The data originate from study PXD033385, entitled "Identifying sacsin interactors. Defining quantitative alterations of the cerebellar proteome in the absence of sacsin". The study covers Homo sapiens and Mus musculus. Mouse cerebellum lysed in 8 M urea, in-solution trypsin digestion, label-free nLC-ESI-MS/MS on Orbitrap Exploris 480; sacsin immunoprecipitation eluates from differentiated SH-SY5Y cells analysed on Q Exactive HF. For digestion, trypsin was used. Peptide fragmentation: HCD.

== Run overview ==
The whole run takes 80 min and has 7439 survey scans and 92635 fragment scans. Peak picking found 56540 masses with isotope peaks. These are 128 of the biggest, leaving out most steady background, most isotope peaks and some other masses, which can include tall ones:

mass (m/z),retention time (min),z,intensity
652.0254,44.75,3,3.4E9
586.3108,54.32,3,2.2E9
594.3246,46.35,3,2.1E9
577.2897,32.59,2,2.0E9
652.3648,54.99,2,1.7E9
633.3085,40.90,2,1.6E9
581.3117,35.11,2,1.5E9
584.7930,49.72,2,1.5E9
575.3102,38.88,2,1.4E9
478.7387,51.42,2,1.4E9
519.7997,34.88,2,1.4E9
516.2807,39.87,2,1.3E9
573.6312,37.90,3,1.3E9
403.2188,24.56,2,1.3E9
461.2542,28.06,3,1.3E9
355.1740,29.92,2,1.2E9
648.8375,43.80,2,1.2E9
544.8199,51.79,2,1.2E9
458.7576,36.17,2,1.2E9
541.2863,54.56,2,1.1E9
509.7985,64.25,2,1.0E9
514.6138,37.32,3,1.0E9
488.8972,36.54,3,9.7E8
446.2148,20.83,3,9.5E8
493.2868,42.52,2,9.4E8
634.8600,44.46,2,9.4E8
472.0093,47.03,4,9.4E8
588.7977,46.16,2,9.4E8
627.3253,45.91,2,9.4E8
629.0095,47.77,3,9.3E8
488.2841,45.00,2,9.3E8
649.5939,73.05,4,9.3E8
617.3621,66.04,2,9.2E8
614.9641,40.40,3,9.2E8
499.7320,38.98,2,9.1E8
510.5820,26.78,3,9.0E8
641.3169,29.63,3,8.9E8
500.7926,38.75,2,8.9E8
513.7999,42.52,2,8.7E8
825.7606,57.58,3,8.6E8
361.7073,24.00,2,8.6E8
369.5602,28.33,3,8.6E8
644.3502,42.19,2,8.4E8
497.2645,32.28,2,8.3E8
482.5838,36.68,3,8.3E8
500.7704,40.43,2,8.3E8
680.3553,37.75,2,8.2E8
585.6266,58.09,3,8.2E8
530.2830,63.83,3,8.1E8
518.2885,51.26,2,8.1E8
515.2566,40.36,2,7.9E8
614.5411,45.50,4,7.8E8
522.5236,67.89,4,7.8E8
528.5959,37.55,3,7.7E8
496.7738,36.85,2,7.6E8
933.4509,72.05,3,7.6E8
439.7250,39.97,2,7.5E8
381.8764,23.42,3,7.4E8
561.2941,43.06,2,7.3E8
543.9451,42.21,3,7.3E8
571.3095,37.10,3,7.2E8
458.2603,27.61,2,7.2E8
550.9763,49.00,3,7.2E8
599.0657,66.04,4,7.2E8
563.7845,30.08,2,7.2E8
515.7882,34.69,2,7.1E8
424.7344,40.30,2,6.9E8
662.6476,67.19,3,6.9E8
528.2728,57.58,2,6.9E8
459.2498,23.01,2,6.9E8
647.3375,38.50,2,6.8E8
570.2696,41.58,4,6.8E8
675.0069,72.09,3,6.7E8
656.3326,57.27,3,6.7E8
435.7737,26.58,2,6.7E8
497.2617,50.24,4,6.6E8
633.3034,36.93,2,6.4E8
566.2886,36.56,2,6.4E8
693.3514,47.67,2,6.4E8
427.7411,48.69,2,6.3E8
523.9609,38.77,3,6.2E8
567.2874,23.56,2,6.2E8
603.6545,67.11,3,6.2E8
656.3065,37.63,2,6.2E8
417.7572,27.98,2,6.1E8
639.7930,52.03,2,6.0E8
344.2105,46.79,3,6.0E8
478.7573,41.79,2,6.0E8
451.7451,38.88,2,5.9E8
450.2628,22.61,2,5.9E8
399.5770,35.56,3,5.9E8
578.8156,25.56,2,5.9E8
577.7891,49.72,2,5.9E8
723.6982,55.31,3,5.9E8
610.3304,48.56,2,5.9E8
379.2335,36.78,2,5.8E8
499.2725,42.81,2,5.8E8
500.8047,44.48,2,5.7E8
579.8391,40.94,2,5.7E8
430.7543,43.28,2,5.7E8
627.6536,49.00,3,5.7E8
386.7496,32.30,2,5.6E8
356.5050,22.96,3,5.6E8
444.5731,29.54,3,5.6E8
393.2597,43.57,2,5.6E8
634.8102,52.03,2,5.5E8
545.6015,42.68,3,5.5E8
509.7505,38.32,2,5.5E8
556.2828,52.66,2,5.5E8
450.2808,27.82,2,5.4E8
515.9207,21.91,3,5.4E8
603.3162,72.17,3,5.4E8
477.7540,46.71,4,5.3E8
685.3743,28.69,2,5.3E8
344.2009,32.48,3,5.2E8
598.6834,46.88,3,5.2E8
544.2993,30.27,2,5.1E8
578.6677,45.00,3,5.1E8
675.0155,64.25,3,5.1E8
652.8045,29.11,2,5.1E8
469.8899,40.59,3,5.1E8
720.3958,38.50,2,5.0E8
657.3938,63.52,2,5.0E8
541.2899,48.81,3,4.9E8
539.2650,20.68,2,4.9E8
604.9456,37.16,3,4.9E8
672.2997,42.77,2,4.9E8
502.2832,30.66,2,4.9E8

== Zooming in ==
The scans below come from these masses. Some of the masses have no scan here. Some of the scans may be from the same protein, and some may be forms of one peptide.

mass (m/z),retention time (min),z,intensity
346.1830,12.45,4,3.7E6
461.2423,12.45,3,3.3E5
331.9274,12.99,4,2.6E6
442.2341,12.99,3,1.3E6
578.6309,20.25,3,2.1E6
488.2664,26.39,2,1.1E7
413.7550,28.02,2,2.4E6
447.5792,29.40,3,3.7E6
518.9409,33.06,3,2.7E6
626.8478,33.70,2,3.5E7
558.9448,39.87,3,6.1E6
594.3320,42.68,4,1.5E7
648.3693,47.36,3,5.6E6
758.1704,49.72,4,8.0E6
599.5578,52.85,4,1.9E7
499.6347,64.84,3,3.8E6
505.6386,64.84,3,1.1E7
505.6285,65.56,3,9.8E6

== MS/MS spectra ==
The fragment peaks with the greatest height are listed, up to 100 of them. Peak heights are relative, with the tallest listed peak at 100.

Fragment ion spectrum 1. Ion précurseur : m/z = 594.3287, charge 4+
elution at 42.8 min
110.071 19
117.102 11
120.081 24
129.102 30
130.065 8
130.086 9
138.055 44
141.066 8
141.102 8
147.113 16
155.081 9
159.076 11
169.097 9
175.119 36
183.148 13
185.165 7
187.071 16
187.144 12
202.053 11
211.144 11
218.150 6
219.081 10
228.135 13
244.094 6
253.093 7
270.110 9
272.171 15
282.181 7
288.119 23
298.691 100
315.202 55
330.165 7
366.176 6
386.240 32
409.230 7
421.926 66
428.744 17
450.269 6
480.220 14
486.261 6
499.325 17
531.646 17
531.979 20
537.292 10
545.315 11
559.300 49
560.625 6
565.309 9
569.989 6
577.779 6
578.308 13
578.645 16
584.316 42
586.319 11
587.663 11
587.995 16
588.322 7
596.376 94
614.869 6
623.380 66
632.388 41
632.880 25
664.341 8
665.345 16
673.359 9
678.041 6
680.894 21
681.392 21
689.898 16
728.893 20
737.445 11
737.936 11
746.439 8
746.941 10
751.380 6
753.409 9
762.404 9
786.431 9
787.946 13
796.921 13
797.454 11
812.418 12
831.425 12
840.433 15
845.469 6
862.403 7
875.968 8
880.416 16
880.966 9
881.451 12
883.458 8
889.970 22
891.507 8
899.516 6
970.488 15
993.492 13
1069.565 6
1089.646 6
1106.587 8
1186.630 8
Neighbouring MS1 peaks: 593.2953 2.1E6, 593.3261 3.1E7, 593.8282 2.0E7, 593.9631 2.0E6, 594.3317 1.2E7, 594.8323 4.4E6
Marked peaks: [(147.113, "y1 +K"), (218.150, "y2 +A"), (315.202, "y3 +P"), (386.240, "y4 +A"), (499.325, "y5 +L"), (596.376, "y6 +P"), (298.691, "y6 2+"), (891.507, "y17 2+"), (228.135, "b2 +VQ"), (480.220, "b4 +DH"), (664.341, "b6 +IA"), (751.380, "b7 +S"), (880.416, "b8 +E"), (993.492, "b9 +L"), (1106.587, "b10 +L"), (796.921, "b14 2+"), (840.433, "b15 2+ +S"), (560.625, "b15 3+"), (889.970, "b16 2+ +V"), (129.102, "y1-H2O"), (130.086, "y1-NH3"), (862.403, "b8-H2O"), (831.425, "b15-H2O 2+"), (880.966, "b16-H2O 2+"), (881.451, "b16-NH3 2+"), (270.110, "internal-ASE-H2O"), (282.181, "internal-PLA"), (288.119, "internal-ASE"), (330.165, "internal-SEL"), (366.176, "internal-DHI"), (450.269, "internal-PLAPA"), (110.071, "H immonium")]
Peptide: VQDHIASELLKN[+0.9840]KDSVPLAPAK
Estimated confidence: 90%
Other possibilities: nothing close
From: Microtubule-associated protein 6 (Map6, Q7TSJ2)

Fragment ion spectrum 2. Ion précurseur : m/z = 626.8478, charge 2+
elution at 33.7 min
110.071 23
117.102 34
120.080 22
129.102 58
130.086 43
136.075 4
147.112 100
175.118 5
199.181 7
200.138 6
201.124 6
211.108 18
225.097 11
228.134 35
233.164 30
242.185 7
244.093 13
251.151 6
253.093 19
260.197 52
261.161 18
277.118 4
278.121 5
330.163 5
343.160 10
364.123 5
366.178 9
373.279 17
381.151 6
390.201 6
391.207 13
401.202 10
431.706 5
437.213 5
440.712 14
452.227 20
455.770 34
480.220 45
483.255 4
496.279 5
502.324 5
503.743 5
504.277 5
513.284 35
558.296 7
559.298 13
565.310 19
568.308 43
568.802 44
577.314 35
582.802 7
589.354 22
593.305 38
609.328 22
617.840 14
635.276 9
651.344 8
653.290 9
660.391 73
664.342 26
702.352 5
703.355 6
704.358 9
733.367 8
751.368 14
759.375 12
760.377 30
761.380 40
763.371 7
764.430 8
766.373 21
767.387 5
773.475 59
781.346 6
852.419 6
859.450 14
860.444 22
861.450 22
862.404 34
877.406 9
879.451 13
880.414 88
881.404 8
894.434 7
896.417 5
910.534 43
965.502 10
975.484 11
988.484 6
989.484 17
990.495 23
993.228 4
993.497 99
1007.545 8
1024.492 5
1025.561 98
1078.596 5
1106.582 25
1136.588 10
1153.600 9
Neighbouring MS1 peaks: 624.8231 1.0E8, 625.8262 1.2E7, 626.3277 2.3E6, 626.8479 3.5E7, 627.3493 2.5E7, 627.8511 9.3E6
Compared with scan 1, the neutral mass is about 1121.60 Da lighter. The peaks in common include that scan's b2, b4, b6, b7, b8, b9, b10 and y1.
Marked peaks: [(147.112, "y1 +K"), (260.197, "y2 +L"), (373.279, "y3 +L"), (502.324, "y4 +E"), (589.354, "y5 +S"), (660.391, "y6 +A"), (773.475, "y7 +I"), (910.534, "y8 +H"), (455.770, "y8 2+"), (1025.561, "y9 +D"), (513.284, "y9 2+"), (577.314, "y10 2+ +Q"), (228.134, "b2 +VQ"), (343.160, "b3 +D"), (480.220, "b4 +H"), (593.305, "b5 +I"), (664.342, "b6 +A"), (751.368, "b7 +S"), (880.414, "b8 +E"), (440.712, "b8 2+"), (993.497, "b9 +L"), (1106.582, "b10 +L"), (129.102, "y1-H2O"), (130.086, "y1-NH3"), (242.185, "y2-H2O"), (1007.545, "y9-H2O"), (504.277, "y9-H2O 2+"), (1136.588, "y10-NH3"), (568.308, "y10-H2O 2+"), (568.802, "y10-NH3 2+"), (211.108, "b2-NH3"), (733.367, "b7-H2O"), (862.404, "b8-H2O"), (431.706, "b8-H2O 2+"), (975.484, "b9-H2O"), (200.138, "a2"), (452.227, "a4"), (565.310, "a5"), (852.419, "a8"), (965.502, "a9"), (617.840, "parent-H2O 2+"), (225.097, "internal-DH-CO"), (244.093, "internal-QD"), (251.151, "internal-HI"), (253.093, "internal-DH"), (330.163, "internal-SEL"), (366.178, "internal-DHI"), (381.151, "internal-QDH"), (401.202, "internal-IASE"), (437.213, "internal-DHIA"), (110.071, "H immonium")]
Peptide: VQDHIASELLK
Estimated confidence: 99%
Other possibilities: nothing close
From: Microtubule-associated protein 6 (Map6, Q7TSJ2)

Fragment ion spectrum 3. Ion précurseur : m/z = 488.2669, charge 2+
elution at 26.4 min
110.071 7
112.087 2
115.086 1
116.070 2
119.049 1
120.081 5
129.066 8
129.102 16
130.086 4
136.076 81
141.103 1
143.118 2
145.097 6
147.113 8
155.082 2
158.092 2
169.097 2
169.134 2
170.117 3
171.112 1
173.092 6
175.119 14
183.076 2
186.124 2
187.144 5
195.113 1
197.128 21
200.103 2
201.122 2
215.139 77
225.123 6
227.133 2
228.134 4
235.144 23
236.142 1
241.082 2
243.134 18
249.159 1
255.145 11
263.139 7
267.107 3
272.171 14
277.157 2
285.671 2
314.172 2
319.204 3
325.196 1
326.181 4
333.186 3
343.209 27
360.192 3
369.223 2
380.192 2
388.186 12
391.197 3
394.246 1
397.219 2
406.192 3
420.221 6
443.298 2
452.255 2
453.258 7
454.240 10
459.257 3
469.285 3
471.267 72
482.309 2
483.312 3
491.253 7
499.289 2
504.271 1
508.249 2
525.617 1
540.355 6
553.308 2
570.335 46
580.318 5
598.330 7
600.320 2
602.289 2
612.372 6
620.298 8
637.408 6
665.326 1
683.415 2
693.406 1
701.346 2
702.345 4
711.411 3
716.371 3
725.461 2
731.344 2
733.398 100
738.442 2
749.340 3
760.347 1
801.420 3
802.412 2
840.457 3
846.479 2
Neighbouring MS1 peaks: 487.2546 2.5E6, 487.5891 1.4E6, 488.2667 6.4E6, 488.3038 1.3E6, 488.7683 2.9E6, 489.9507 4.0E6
Marked peaks: [(175.119, "y1 +R"), (272.171, "y2 +P"), (343.209, "y3 +A"), (471.267, "y4 +Q"), (570.335, "y5 +V"), (285.671, "y5 2+"), (733.398, "y6 +Y"), (846.479, "y7 +I"), (243.134, "b2 +EI"), (801.420, "b7"), (158.092, "y1-NH3"), (255.145, "y2-NH3"), (325.196, "y3-H2O"), (326.181, "y3-NH3"), (453.258, "y4-H2O"), (454.240, "y4-NH3"), (553.308, "y5-NH3"), (277.157, "y5-NH3 2+"), (716.371, "y6-NH3"), (225.123, "b2-H2O"), (388.186, "b3-H2O"), (215.139, "a2"), (141.103, "internal-AP-CO"), (169.097, "internal-AP"), (200.103, "internal-QA"), (228.134, "internal-VQ"), (235.144, "internal-YV-CO"), (263.139, "internal-YV"), (391.197, "internal-YVQ"), (112.087, "R-NH3 immonium"), (136.076, "Y immonium")]
Peptide: EIYVQAPR
Estimated confidence: 99%
Other possibilities: nothing close
From: Leucine-rich repeat LGI family member 2 (Lgi2, Q8K4Z0)

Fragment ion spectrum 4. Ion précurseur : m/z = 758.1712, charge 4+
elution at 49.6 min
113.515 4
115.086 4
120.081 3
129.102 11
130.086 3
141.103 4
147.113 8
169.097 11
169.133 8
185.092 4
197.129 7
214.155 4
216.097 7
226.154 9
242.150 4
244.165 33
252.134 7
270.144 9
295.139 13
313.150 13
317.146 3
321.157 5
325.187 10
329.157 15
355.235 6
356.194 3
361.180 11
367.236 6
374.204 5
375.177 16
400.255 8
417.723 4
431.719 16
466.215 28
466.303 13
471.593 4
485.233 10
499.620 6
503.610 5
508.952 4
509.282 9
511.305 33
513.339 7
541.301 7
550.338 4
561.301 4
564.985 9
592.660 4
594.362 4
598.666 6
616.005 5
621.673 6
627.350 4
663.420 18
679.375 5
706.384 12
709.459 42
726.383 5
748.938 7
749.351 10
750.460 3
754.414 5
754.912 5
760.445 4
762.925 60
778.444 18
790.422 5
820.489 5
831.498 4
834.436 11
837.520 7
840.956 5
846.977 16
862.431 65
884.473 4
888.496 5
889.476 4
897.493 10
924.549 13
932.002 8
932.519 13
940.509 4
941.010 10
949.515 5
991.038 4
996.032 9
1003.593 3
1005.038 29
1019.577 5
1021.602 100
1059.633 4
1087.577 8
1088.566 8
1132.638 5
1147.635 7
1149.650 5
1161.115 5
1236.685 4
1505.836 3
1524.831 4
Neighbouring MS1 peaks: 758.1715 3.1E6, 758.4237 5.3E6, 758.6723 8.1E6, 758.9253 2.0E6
Marked peaks: [(147.113, "y1 +K"), (244.165, "y2 +P"), (400.255, "y4 +GV"), (513.339, "y5 +L"), (709.459, "y7 +PV"), (355.235, "y7 2+"), (837.520, "y8 +Q"), (924.549, "y9 +S"), (1021.602, "y10 +P"), (511.305, "y10 2+"), (1236.685, "y12 +SQ"), (1505.836, "y15 +PAT"), (329.157, "b3 +RGD"), (466.215, "b4 +H"), (749.351, "b6 +PW"), (375.177, "b6 2+"), (862.431, "b7 +I"), (431.719, "b7 2+"), (1087.577, "b9 +PK"), (706.384, "b12 2+ +PVQ"), (1524.831, "b13 +I"), (762.925, "b13 2+"), (508.952, "b13 3+"), (541.301, "b14 3+ +P"), (846.977, "b15 2+ +A"), (564.985, "b15 3+"), (897.493, "b16 2+ +T"), (598.666, "b16 3+"), (941.010, "b17 2+ +S"), (1005.038, "b18 2+ +Q"), (1161.115, "b21 2+ +PSQ"), (129.102, "y1-H2O"), (130.086, "y1-NH3"), (226.154, "y2-H2O"), (820.489, "y8-NH3"), (1003.593, "y10-H2O"), (1132.638, "y11-NH3"), (754.414, "b13-NH3 2+"), (888.496, "b16-H2O 2+"), (932.002, "b17-H2O 2+"), (996.032, "b18-H2O 2+"), (1088.566, "b20-NH3 2+"), (834.436, "a7"), (141.103, "internal-PA-CO"), (169.097, "internal-PA"), (169.133, "internal-PV-CO"), (185.092, "internal-PS"), (197.129, "internal-PV"), (214.155, "internal-QI-CO"), (216.097, "internal-SQ"), (242.150, "internal-QI"), (252.134, "internal-PAT-H2O"), (270.144, "internal-PAT"), (295.139, "internal-SQP-H2O"), (313.150, "internal-SQP"), (317.146, "internal-TSQ"), (325.187, "internal-PVQ"), (367.236, "internal-PVLG"), (466.303, "internal-PVLGV"), (485.233, "internal-PATSQ"), (550.338, "internal-PKPVQ"), (663.420, "internal-PKPVQI"), (754.912, "b13-NH3 2+ M+1")]
Peptide: RGDHPWIPKPVQIPATSQPSQPVLGVPK
Estimated confidence: 99%
Other possibilities: nothing close
From: Microtubule-associated protein 6 (Map6, Q7TSJ2)

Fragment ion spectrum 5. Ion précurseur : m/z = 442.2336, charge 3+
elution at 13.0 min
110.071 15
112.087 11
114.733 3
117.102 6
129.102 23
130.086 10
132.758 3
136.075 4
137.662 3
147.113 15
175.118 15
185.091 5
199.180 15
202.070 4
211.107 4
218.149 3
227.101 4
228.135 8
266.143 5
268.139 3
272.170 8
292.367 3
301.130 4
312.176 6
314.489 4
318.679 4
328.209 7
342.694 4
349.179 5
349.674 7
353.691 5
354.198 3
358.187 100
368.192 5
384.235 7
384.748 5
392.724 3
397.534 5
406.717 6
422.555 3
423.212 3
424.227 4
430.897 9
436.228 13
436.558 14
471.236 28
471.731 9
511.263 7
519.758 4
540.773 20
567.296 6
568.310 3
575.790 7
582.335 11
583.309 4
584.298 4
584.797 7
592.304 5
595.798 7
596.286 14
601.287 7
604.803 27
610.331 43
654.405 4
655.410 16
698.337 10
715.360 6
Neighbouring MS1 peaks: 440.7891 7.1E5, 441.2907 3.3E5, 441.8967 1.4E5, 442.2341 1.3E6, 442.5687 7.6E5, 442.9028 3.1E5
Marked peaks: [(175.118, "y1 +R"), (272.170, "y2 +P"), (266.143, "y4 2+ +CR"), (715.360, "y6 +PS"), (358.187, "y6 2+"), (471.236, "y8 2+ +PE"), (314.489, "y8 3+"), (228.135, "b2 +VQ"), (384.235, "b3 +R"), (610.331, "b5 +PE"), (354.198, "b6 2+ +P"), (575.790, "b10 2+"), (601.287, "y5-NH3"), (698.337, "y6-NH3"), (349.179, "y6-H2O 2+"), (349.674, "y6-NH3 2+"), (540.773, "y9-NH3 2+"), (604.803, "y10-NH3 2+"), (211.107, "b2-NH3"), (582.335, "a5"), (436.228, "parent-H2O 3+"), (436.558, "parent-NH3 3+"), (185.091, "internal-PS"), (227.101, "internal-PE"), (511.263, "internal-QRPE"), (112.087, "R-NH3 immonium")]
Peptide: VQRPEPSCRPR
Estimated confidence: 99%
Other possibilities: nothing close
From: Microtubule-associated protein 6 (Map6, Q7TSJ2)

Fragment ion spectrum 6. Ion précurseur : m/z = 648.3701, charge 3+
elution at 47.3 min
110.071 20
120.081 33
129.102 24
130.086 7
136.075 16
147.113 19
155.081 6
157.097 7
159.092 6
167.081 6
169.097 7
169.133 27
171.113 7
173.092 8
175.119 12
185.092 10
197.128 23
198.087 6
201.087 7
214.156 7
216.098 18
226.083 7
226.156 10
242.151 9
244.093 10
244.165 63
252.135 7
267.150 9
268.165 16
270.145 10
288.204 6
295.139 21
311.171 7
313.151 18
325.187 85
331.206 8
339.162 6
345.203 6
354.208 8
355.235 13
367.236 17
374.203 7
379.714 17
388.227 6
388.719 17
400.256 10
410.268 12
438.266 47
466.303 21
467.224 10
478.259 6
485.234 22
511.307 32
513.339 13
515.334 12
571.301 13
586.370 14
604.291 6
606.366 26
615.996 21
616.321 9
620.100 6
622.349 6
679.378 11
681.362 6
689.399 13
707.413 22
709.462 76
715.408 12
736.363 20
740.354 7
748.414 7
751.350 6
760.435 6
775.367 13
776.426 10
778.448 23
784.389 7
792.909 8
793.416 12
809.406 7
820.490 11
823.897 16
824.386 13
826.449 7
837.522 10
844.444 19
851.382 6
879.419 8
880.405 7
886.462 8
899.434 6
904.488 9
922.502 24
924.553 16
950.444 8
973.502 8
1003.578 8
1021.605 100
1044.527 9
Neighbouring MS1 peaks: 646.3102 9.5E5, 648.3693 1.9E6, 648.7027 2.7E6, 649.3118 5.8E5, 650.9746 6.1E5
Relative to scan 4, the neutral mass is about 1086.57 Da lighter. Shared peaks include that scan's y4, y5, y7, y7 2+, y8, y9, y10 and y10 2+. Moved by the same mass: that scan's b13 to 438.266 (b4 here).
Marked peaks: [(147.113, "y1 +K"), (244.165, "y2 +P"), (400.256, "y4 +GV"), (513.339, "y5 +L"), (709.462, "y7 +PV"), (355.235, "y7 2+"), (837.522, "y8 +Q"), (924.553, "y9 +S"), (1021.605, "y10 +P"), (511.307, "y10 2+"), (197.128, "b2 +PV"), (325.187, "b3 +Q"), (438.266, "b4 +I"), (606.366, "b6 +PA"), (707.413, "b7 +T"), (922.502, "b9 +SQ"), (129.102, "y1-H2O"), (130.086, "y1-NH3"), (226.156, "y2-H2O"), (820.490, "y8-NH3"), (689.399, "b7-H2O"), (776.426, "b8-H2O"), (904.488, "b9-H2O"), (169.133, "a2"), (155.081, "internal-AT-H2O"), (157.097, "internal-GV"), (167.081, "internal-PS-H2O"), (169.097, "internal-PA"), (171.113, "internal-LG"), (173.092, "internal-AT"), (185.092, "internal-PS"), (198.087, "internal-SQ-H2O"), (214.156, "internal-QI-CO"), (216.098, "internal-SQ"), (242.151, "internal-QI"), (252.135, "internal-PAT-H2O"), (270.145, "internal-PAT"), (295.139, "internal-SQP-H2O"), (313.151, "internal-SQP"), (367.236, "internal-PVLG"), (466.303, "internal-PVLGV"), (485.234, "internal-PATSQ")]
Peptide: PVQIPATSQPSQPVLGVPK
Estimated confidence: 99%
Other possibilities: nothing close
From: Microtubule-associated protein 6 (Map6, Q7TSJ2)

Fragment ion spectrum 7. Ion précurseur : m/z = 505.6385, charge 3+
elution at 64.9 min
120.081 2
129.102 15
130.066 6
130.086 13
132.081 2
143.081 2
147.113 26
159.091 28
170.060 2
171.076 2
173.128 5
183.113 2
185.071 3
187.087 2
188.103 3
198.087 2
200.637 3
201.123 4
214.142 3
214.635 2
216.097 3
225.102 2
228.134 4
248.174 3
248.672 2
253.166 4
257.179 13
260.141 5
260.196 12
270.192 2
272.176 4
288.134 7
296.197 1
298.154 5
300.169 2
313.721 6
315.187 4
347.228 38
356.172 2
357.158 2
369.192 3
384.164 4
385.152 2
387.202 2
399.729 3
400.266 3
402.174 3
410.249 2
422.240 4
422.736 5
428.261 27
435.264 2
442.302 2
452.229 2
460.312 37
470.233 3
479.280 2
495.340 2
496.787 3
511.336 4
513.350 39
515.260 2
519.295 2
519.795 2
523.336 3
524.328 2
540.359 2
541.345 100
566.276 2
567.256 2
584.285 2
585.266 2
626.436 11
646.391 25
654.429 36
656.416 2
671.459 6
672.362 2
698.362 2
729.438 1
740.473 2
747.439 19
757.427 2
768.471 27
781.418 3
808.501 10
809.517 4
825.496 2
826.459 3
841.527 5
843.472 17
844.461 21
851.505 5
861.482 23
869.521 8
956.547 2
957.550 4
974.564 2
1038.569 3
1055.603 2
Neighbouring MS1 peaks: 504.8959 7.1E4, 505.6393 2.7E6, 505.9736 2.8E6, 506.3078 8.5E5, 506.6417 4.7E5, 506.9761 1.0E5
Marked peaks: [(147.113, "y1 +K"), (260.196, "y2 +L"), (347.228, "y3 +S"), (460.312, "y4 +I"), (646.391, "y5 +W"), (747.439, "y6 +T"), (861.482, "y7 +N"), (974.564, "y8 +L"), (270.192, "b2 +LR"), (428.261, "b4 +AS"), (214.635, "b4 2+"), (541.345, "b5 +I"), (654.429, "b6 +L"), (768.471, "b7 +N"), (869.521, "b8 +T"), (435.264, "b8 2+"), (1055.603, "b9 +W"), (129.102, "y1-H2O"), (130.086, "y1-NH3"), (442.302, "y4-H2O"), (315.187, "y5-NH3 2+"), (843.472, "y7-H2O"), (844.461, "y7-NH3"), (422.240, "y7-H2O 2+"), (956.547, "y8-H2O"), (253.166, "b2-NH3"), (410.249, "b4-H2O"), (523.336, "b5-H2O"), (851.505, "b8-H2O"), (1038.569, "b9-NH3"), (519.295, "b9-H2O 2+"), (519.795, "b9-NH3 2+"), (400.266, "a4"), (513.350, "a5"), (626.436, "a6"), (740.473, "a7"), (841.527, "a8"), (173.128, "internal-SI-CO"), (183.113, "internal-SI-H2O"), (188.103, "internal-NT-CO"), (198.087, "internal-NT-H2O"), (201.123, "internal-SI"), (216.097, "internal-NT"), (228.134, "internal-LN"), (260.141, "internal-TW-CO"), (272.176, "internal-WI-CO"), (288.134, "internal-TW"), (300.169, "internal-WI"), (369.192, "internal-WIS-H2O"), (384.164, "internal-NTW-H2O"), (387.202, "internal-WIS"), (402.174, "internal-NTW"), (515.260, "internal-LNTW"), (159.091, "W immonium")]
Peptide: LRASILNTWISLK
Estimated confidence: 99%
Other possibilities: nothing close
From: Bifunctional phosphoribosylaminoimidazole carboxylase/phosphoribosylaminoimidazole succinocarboxamide synthetase (Paics, Q9DCL9)

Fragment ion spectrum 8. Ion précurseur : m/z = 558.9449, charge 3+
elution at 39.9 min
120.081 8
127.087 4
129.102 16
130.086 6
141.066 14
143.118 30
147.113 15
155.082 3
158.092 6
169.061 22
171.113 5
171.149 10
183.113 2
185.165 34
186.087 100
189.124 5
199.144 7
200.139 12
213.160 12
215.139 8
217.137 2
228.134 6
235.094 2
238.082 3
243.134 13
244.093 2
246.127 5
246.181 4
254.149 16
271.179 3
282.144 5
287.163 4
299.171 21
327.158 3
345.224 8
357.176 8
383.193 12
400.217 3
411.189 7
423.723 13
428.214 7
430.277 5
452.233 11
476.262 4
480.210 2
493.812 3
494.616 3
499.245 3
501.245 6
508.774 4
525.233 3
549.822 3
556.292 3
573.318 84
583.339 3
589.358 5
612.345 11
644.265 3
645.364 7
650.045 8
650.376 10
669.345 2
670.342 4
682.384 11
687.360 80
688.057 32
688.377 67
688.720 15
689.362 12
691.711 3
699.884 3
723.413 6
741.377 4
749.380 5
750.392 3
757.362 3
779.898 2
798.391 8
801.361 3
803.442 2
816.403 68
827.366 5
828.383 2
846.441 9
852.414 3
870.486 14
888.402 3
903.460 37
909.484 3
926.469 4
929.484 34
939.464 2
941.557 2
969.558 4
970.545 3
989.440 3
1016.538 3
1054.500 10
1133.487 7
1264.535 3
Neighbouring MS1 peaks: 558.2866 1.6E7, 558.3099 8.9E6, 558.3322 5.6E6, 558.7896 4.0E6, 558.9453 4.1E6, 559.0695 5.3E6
Marked peaks: [(147.113, "y1 +K"), (801.361, "y7"), (888.402, "y8 +S"), (989.440, "y9 +T"), (1133.487, "y11 +GS"), (1264.535, "y12 +M"), (199.144, "b2 +VV"), (129.102, "y1-H2O"), (130.086, "y1-NH3"), (171.149, "a2")]
Peptide: VVVLMGSTSDLGHCEK
Estimated confidence: 65%
Other possibilities: nothing close
From: Bifunctional phosphoribosylaminoimidazole carboxylase/phosphoribosylaminoimidazole succinocarboxamide synthetase (Paics, Q9DCL9), if the peptide is right

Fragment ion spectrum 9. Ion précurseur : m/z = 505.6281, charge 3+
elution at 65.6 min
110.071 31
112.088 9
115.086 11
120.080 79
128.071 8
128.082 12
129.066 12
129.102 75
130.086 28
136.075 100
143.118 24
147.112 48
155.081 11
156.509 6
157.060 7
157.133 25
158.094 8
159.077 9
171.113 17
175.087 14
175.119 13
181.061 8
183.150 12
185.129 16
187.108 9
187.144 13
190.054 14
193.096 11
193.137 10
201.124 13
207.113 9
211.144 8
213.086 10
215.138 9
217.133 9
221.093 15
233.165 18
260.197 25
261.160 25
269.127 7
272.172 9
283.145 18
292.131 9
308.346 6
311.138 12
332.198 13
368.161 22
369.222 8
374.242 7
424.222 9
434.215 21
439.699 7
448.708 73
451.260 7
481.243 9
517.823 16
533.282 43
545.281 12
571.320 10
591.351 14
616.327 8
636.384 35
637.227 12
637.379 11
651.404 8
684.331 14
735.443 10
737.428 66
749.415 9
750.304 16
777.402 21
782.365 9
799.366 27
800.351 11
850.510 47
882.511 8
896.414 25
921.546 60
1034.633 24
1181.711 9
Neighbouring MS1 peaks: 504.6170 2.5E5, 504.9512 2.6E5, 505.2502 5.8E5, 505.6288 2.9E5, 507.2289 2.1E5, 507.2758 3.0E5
Marked peaks: [(147.112, "y1 +K"), (260.197, "y2 +L"), (636.384, "y5 +GYR"), (737.428, "y6 +T"), (369.222, "y6 2+"), (850.510, "y7 +L"), (921.546, "y8 +A"), (1034.633, "y9 +L"), (517.823, "y9 2+"), (1181.711, "y10 +F"), (591.351, "y10 2+"), (171.113, "b2 +LG"), (481.243, "b4 +YF"), (129.102, "y1-H2O"), (130.086, "y1-NH3"), (143.118, "a2"), (332.198, "internal-FLA"), (368.161, "internal-GYF"), (424.222, "internal-YFL"), (112.088, "R-NH3 immonium"), (120.080, "F immonium"), (136.075, "Y immonium")]
Peptide: LGYFLALTGYRLK
Estimated confidence: 99%
Other possibilities: nothing close
From: 3-hydroxyisobutyryl-CoA hydrolase, mitochondrial (Hibch, Q8QZS1)

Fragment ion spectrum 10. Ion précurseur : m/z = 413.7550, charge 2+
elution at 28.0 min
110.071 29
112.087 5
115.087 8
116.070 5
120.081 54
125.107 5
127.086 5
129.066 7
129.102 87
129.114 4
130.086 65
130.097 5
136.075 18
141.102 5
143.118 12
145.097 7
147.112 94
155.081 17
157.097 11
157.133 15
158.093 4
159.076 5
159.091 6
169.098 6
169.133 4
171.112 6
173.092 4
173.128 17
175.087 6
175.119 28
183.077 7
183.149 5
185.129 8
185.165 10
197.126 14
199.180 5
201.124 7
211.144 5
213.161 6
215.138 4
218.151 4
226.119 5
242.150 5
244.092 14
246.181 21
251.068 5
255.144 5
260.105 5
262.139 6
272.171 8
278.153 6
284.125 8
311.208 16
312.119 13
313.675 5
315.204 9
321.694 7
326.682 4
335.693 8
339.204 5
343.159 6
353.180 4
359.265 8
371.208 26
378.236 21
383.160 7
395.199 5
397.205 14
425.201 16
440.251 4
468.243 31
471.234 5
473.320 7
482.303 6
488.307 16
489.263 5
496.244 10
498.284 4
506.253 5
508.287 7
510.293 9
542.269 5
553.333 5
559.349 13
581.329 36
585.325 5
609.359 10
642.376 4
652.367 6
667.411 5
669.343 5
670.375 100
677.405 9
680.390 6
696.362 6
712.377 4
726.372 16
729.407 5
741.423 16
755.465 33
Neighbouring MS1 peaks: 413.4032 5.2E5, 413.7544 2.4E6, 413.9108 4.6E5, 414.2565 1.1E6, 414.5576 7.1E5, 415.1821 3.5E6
Marked peaks: [(147.112, "y1 +K"), (246.181, "y2 +V"), (359.265, "y3 +L"), (488.307, "y4 +E"), (642.376, "y6 +GP"), (321.694, "y6 2+"), (185.129, "b2 +LA"), (242.150, "b3 +G"), (339.204, "b4 +P"), (468.243, "b5 +E"), (581.329, "b6 +L"), (680.390, "b7 +V"), (129.102, "y1-H2O"), (130.086, "y1-NH3"), (157.133, "a2"), (311.208, "a4"), (440.251, "a5"), (553.333, "a6"), (226.119, "internal-AGP"), (284.125, "internal-GPE"), (397.205, "internal-GPEL")]
Peptide: LAGPELVK
Estimated confidence: 95%
Other possibilities: nothing close
From: Microtubule-associated protein 6 (Map6, Q7TSJ2)

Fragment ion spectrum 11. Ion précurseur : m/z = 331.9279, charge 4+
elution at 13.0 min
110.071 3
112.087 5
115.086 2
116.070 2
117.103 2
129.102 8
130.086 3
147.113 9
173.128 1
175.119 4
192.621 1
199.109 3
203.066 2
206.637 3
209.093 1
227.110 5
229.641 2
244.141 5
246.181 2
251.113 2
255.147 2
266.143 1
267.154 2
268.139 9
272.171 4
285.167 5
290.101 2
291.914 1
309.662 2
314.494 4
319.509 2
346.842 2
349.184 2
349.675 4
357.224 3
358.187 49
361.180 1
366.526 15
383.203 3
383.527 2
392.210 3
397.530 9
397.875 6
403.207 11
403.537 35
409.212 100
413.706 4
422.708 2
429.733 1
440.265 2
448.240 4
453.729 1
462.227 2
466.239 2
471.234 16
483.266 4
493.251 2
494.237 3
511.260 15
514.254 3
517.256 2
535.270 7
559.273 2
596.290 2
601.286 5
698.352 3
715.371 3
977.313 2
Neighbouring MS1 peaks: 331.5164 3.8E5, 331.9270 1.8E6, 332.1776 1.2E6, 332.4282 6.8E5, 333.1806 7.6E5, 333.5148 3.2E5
The same neutral mass as scan 5, in a different charge state and at about the same time. Recurring here: that scan's y1, y2, y4 2+, y6, y6 2+, y8 2+ and y8 3+.
Marked peaks: [(175.119, "y1 +R"), (272.171, "y2 +P"), (266.143, "y4 2+ +CR"), (309.662, "y5 2+ +S"), (715.371, "y6 +P"), (358.187, "y6 2+"), (422.708, "y7 2+ +E"), (471.234, "y8 2+ +P"), (314.494, "y8 3+"), (366.526, "y9 3+ +R"), (409.212, "y10 3+ +Q"), (192.621, "b3 2+ +VQR"), (255.147, "y2-NH3"), (514.254, "y4-NH3"), (601.286, "y5-NH3"), (349.184, "y6-H2O 2+"), (349.675, "y6-NH3 2+"), (413.706, "y7-H2O 2+"), (462.227, "y8-H2O 2+"), (285.167, "internal-QR"), (383.203, "internal-RPE"), (511.260, "internal-QRPE"), (112.087, "R-NH3 immonium")]
Peptide: VQRPEPSCRPR
Estimated confidence: 99%
Other possibilities: nothing close
From: Microtubule-associated protein 6 (Map6, Q7TSJ2)

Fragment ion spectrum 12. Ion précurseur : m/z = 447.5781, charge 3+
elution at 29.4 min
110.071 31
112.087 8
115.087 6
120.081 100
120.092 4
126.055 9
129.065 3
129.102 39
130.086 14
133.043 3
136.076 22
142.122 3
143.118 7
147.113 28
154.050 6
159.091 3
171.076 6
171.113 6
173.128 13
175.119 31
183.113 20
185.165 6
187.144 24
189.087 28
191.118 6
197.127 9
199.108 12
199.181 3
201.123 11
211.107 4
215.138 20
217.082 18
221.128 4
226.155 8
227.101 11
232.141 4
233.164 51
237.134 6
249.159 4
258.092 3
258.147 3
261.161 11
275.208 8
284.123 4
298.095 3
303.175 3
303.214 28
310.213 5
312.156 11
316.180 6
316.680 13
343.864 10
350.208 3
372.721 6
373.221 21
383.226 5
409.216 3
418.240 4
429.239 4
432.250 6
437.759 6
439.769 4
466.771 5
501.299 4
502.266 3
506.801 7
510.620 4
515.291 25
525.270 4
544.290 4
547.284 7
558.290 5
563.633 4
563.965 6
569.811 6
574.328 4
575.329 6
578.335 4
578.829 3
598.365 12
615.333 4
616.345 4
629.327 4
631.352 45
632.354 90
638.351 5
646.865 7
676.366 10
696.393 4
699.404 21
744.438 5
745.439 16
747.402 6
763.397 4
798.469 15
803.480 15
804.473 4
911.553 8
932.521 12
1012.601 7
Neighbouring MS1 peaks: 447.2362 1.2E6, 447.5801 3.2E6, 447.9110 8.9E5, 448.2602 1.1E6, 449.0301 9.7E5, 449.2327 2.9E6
Marked peaks: [(147.113, "y1 +K"), (275.208, "y2 +K"), (803.480, "y7"), (932.521, "y8 +E"), (466.771, "y8 2+"), (515.291, "y9 2+ +P"), (343.864, "y9 3+"), (211.107, "b2 +[-18.0106]-EV"), (312.156, "b3 +T"), (129.102, "y1-H2O"), (130.086, "y1-NH3"), (616.345, "y5-NH3"), (183.113, "a2")]
Peptide: [-18.0106]-EVTPEGLQMVKK
Estimated confidence: 35%
Other possibilities: nothing close
From: Bifunctional phosphoribosylaminoimidazole carboxylase/phosphoribosylaminoimidazole succinocarboxamide synthetase (Paics, Q9DCL9), if the peptide is right

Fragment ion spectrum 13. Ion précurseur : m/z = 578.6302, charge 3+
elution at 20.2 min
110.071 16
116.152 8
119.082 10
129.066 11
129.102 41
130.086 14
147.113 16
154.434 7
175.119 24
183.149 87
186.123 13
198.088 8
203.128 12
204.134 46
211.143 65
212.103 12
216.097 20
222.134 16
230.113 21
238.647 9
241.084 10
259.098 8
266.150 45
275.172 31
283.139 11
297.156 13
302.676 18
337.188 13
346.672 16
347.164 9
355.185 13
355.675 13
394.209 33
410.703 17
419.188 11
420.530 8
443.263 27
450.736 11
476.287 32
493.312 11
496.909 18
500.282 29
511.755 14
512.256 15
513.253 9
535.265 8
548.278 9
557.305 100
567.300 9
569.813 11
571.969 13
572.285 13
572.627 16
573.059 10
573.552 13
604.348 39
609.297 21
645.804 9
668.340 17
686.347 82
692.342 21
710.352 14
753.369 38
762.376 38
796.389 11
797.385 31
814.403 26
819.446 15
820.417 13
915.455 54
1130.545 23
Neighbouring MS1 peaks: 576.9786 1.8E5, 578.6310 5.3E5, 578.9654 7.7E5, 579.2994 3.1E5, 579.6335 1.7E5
Marked peaks: [(147.113, "y1 +K"), (204.134, "y2 +G"), (275.172, "y3 +A"), (443.263, "y5 +PA"), (222.134, "y5 2+"), (500.282, "y6 +G"), (557.305, "y7 +G"), (686.347, "y8 +E"), (814.403, "y9 +Q"), (915.455, "y10 +T"), (1130.545, "y12 +SQ"), (762.376, "y16 2+"), (211.143, "b2 +PL"), (476.287, "b5 +PPA"), (604.348, "b6 +Q"), (819.446, "b8 +SQ"), (129.102, "y1-H2O"), (130.086, "y1-NH3"), (186.123, "y2-H2O"), (668.340, "y8-H2O"), (796.389, "y9-H2O"), (797.385, "y9-NH3"), (513.253, "y11-H2O 2+"), (753.369, "y16-H2O 2+"), (183.149, "a2"), (572.627, "parent-H2O 3+"), (129.066, "internal-AG"), (198.088, "internal-QS-H2O"), (212.103, "internal-GGP"), (216.097, "internal-QS"), (230.113, "internal-QT"), (266.150, "internal-PPA"), (283.139, "internal-GGPA"), (297.156, "internal-PAQ"), (394.209, "internal-PPAQ"), (609.297, "internal-PPAQSQ")]
Peptide: PLPPAQSQTQEGGPAAGK
Estimated confidence: 99%
Other possibilities: nothing close
From: Microtubule-associated protein 6 (Map6, Q7TSJ2)

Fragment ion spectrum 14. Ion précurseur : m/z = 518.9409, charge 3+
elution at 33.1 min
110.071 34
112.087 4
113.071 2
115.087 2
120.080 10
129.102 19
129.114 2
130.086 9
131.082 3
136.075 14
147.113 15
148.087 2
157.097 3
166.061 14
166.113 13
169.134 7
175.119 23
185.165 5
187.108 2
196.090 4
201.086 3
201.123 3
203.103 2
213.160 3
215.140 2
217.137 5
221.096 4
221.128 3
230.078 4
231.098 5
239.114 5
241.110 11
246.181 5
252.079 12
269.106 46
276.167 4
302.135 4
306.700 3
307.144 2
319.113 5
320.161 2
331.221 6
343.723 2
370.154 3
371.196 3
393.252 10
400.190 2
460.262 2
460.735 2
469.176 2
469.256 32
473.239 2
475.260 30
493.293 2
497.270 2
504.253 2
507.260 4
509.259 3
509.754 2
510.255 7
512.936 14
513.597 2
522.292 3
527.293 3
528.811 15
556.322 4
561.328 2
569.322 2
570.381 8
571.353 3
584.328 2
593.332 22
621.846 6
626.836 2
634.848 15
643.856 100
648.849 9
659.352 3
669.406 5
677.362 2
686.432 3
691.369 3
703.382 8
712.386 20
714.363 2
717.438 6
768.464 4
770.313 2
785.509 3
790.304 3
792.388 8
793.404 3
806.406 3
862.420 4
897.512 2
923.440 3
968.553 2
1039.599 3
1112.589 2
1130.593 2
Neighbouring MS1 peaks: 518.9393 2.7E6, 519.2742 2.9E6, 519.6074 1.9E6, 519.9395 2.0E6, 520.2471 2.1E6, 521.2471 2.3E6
Marked peaks: [(175.119, "y1 +R"), (331.221, "y2 +R"), (166.113, "y2 2+"), (460.262, "y3 +E"), (686.432, "y5 +LL"), (343.723, "y5 2+"), (393.252, "y6 2+ +V"), (493.293, "y8 2+ +AE"), (528.811, "y9 2+ +A"), (593.332, "y10 2+ +E"), (643.856, "y11 2+ +T"), (712.386, "y12 2+ +H"), (475.260, "y12 3+"), (269.106, "b2 +MH"), (370.154, "b3 +T"), (770.313, "b7"), (556.322, "y4-NH3"), (669.406, "y5-NH3"), (897.512, "y7-NH3"), (968.553, "y8-NH3"), (1039.599, "y9-NH3"), (584.328, "y10-H2O 2+"), (634.848, "y11-H2O 2+"), (703.382, "y12-H2O 2+"), (241.110, "a2"), (512.936, "parent-H2O 3+"), (185.165, "internal-VL-CO"), (201.086, "internal-EA"), (203.103, "internal-TE-CO"), (213.160, "internal-VL"), (231.098, "internal-TE"), (239.114, "internal-HT"), (302.135, "internal-TEA"), (110.071, "H immonium"), (112.087, "R-NH3 immonium"), (129.114, "R immonium")]
Peptide: MHTEAAEVLLERR
Estimated confidence: 99%
Other possibilities: nothing close
From: 3-hydroxyisobutyryl-CoA hydrolase, mitochondrial (Hibch, Q8QZS1)

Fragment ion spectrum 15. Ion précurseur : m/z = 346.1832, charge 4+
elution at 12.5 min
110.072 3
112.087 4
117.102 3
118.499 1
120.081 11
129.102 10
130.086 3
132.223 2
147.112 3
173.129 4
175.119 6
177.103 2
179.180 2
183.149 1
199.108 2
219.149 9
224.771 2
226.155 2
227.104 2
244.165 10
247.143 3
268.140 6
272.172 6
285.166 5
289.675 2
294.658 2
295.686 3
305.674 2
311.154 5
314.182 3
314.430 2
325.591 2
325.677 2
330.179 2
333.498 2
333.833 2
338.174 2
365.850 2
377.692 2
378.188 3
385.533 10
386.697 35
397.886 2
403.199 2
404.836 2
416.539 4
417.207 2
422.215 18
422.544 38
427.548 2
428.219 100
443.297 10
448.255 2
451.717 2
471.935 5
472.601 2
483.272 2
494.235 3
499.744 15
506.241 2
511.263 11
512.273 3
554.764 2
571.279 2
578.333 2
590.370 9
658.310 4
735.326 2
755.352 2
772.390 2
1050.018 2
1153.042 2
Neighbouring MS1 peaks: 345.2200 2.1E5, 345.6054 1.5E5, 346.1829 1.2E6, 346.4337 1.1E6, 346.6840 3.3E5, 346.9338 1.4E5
Relative to scan 11, this peptide measures about 57.02 Da heavier. Shared peaks include that scan's y1 and y2. Moved by the same mass, divided by the ion's charge: scan 11's y4 2+ to 294.658, y5 2+ to 338.174, y6 to 772.390, y6 2+ to 386.697, y8 2+ to 499.744.
Marked peaks: [(175.119, "y1 +R"), (272.172, "y2 +P"), (294.658, "y4 2+ +C[+57.0215]R"), (338.174, "y5 2+ +S"), (772.390, "y6 +P"), (386.697, "y6 2+"), (499.744, "y8 2+ +PE"), (333.498, "y8 3+"), (385.533, "y9 3+ +R"), (428.219, "y10 3+ +Q"), (305.674, "b5 2+"), (403.199, "b10 3+"), (571.279, "y4-NH3"), (658.310, "y5-NH3"), (755.352, "y6-NH3"), (377.692, "y6-H2O 2+"), (378.188, "y6-NH3 2+"), (199.108, "internal-PE-CO"), (227.104, "internal-PE"), (285.166, "internal-QR"), (511.263, "internal-QRPE"), (112.087, "R-NH3 immonium"), (333.833, "y8 3+ M+1")]
Peptide: VQRPEPSC[+57.0215]RPR
Estimated confidence: 99%
Other possibilities: nothing close
From: Microtubule-associated protein 6 (Map6, Q7TSJ2)

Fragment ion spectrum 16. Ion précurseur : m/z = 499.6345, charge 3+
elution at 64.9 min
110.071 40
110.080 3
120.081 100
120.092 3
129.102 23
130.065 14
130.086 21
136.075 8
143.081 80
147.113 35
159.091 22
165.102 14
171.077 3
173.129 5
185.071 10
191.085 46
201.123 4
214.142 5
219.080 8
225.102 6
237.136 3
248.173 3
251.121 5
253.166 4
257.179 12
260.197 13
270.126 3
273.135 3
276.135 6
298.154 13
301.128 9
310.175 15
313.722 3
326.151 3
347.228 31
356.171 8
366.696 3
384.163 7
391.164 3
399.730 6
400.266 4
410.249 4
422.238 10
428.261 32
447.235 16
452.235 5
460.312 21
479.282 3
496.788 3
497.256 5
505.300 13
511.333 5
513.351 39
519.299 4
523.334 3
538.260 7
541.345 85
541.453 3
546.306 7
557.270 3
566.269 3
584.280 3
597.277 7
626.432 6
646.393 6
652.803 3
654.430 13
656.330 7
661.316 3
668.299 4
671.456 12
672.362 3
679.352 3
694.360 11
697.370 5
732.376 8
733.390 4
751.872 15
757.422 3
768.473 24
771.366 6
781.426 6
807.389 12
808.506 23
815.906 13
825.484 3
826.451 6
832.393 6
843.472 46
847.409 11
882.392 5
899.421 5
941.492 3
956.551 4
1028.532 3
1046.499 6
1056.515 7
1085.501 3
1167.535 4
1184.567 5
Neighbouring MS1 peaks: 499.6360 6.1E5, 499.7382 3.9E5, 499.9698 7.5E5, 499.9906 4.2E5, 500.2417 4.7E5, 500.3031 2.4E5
Against scan 7, the neutral mass is about 18.01 Da lighter. The peaks in common include scan 7's b5, b6, b7, y1, y2, y3, y4 and y5. Moved by the same mass: scan 7's y7 to 843.472, y8 to 956.551.
Marked peaks: [(147.113, "y1 +K"), (260.197, "y2 +L"), (347.228, "y3 +S"), (460.312, "y4 +I"), (646.393, "y5 +W"), (843.472, "y7 +NT[-18.0106]"), (422.238, "y7 2+"), (956.551, "y8 +L"), (428.261, "b4"), (541.345, "b5 +I"), (654.430, "b6 +L"), (768.473, "b7 +N"), (519.299, "b9 2+ +T[-18.0106]W"), (129.102, "y1-H2O"), (130.086, "y1-NH3"), (826.451, "y7-NH3"), (253.166, "b2-NH3"), (410.249, "b4-H2O"), (523.334, "b5-H2O"), (400.266, "a4"), (513.351, "a5"), (626.432, "a6"), (159.091, "W immonium")]
Peptide: LRASILNT[-18.0106]WISLK
Estimated confidence: 90%
Other possibilities: nothing close
From: Bifunctional phosphoribosylaminoimidazole carboxylase/phosphoribosylaminoimidazole succinocarboxamide synthetase (Paics, Q9DCL9)

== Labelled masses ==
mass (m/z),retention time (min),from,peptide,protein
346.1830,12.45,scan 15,VQRPEPSC[+57.0215]RPR,Map6
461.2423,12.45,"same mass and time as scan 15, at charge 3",VQRPEPSC[+57.0215]RPR,Map6
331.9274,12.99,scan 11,VQRPEPSCRPR,Map6
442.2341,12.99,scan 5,VQRPEPSCRPR,Map6
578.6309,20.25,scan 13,PLPPAQSQTQEGGPAAGK,Map6
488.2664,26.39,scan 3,EIYVQAPR,Lgi2
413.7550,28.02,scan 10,LAGPELVK,Map6
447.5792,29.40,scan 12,[-18.0106]-EVTPEGLQMVKK (only a guess),"Paics, if the peptide is right"
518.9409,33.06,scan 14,MHTEAAEVLLERR,Hibch
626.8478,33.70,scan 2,VQDHIASELLK,Map6
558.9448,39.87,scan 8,VVVLMGSTSDLGHCEK (uncertain),"Paics, if the peptide is right"
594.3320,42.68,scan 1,VQDHIASELLKN[+0.9840]KDSVPLAPAK,Map6
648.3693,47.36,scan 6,PVQIPATSQPSQPVLGVPK,Map6
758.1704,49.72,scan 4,RGDHPWIPKPVQIPATSQPSQPVLGVPK,Map6
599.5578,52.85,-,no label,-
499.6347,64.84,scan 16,LRASILNT[-18.0106]WISLK,Paics
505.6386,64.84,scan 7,LRASILNTWISLK,Paics
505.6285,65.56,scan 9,LGYFLALTGYRLK,Hibch

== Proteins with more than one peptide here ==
- Scans 1, 2, 4, 5, 6, 10, 11, 13 and 15: 7 peptides of Microtubule-associated protein 6 (Map6, Q7TSJ2). These scans cover residues 128-138, 166-193, 255-272, 663-684 and 765-772 of its 906 residues.
- Scans 9 and 14: 2 peptides of 3-hydroxyisobutyryl-CoA hydrolase, mitochondrial (Hibch, Q8QZS1). These scans cover residues 30-42 and 190-202 of its 385 residues.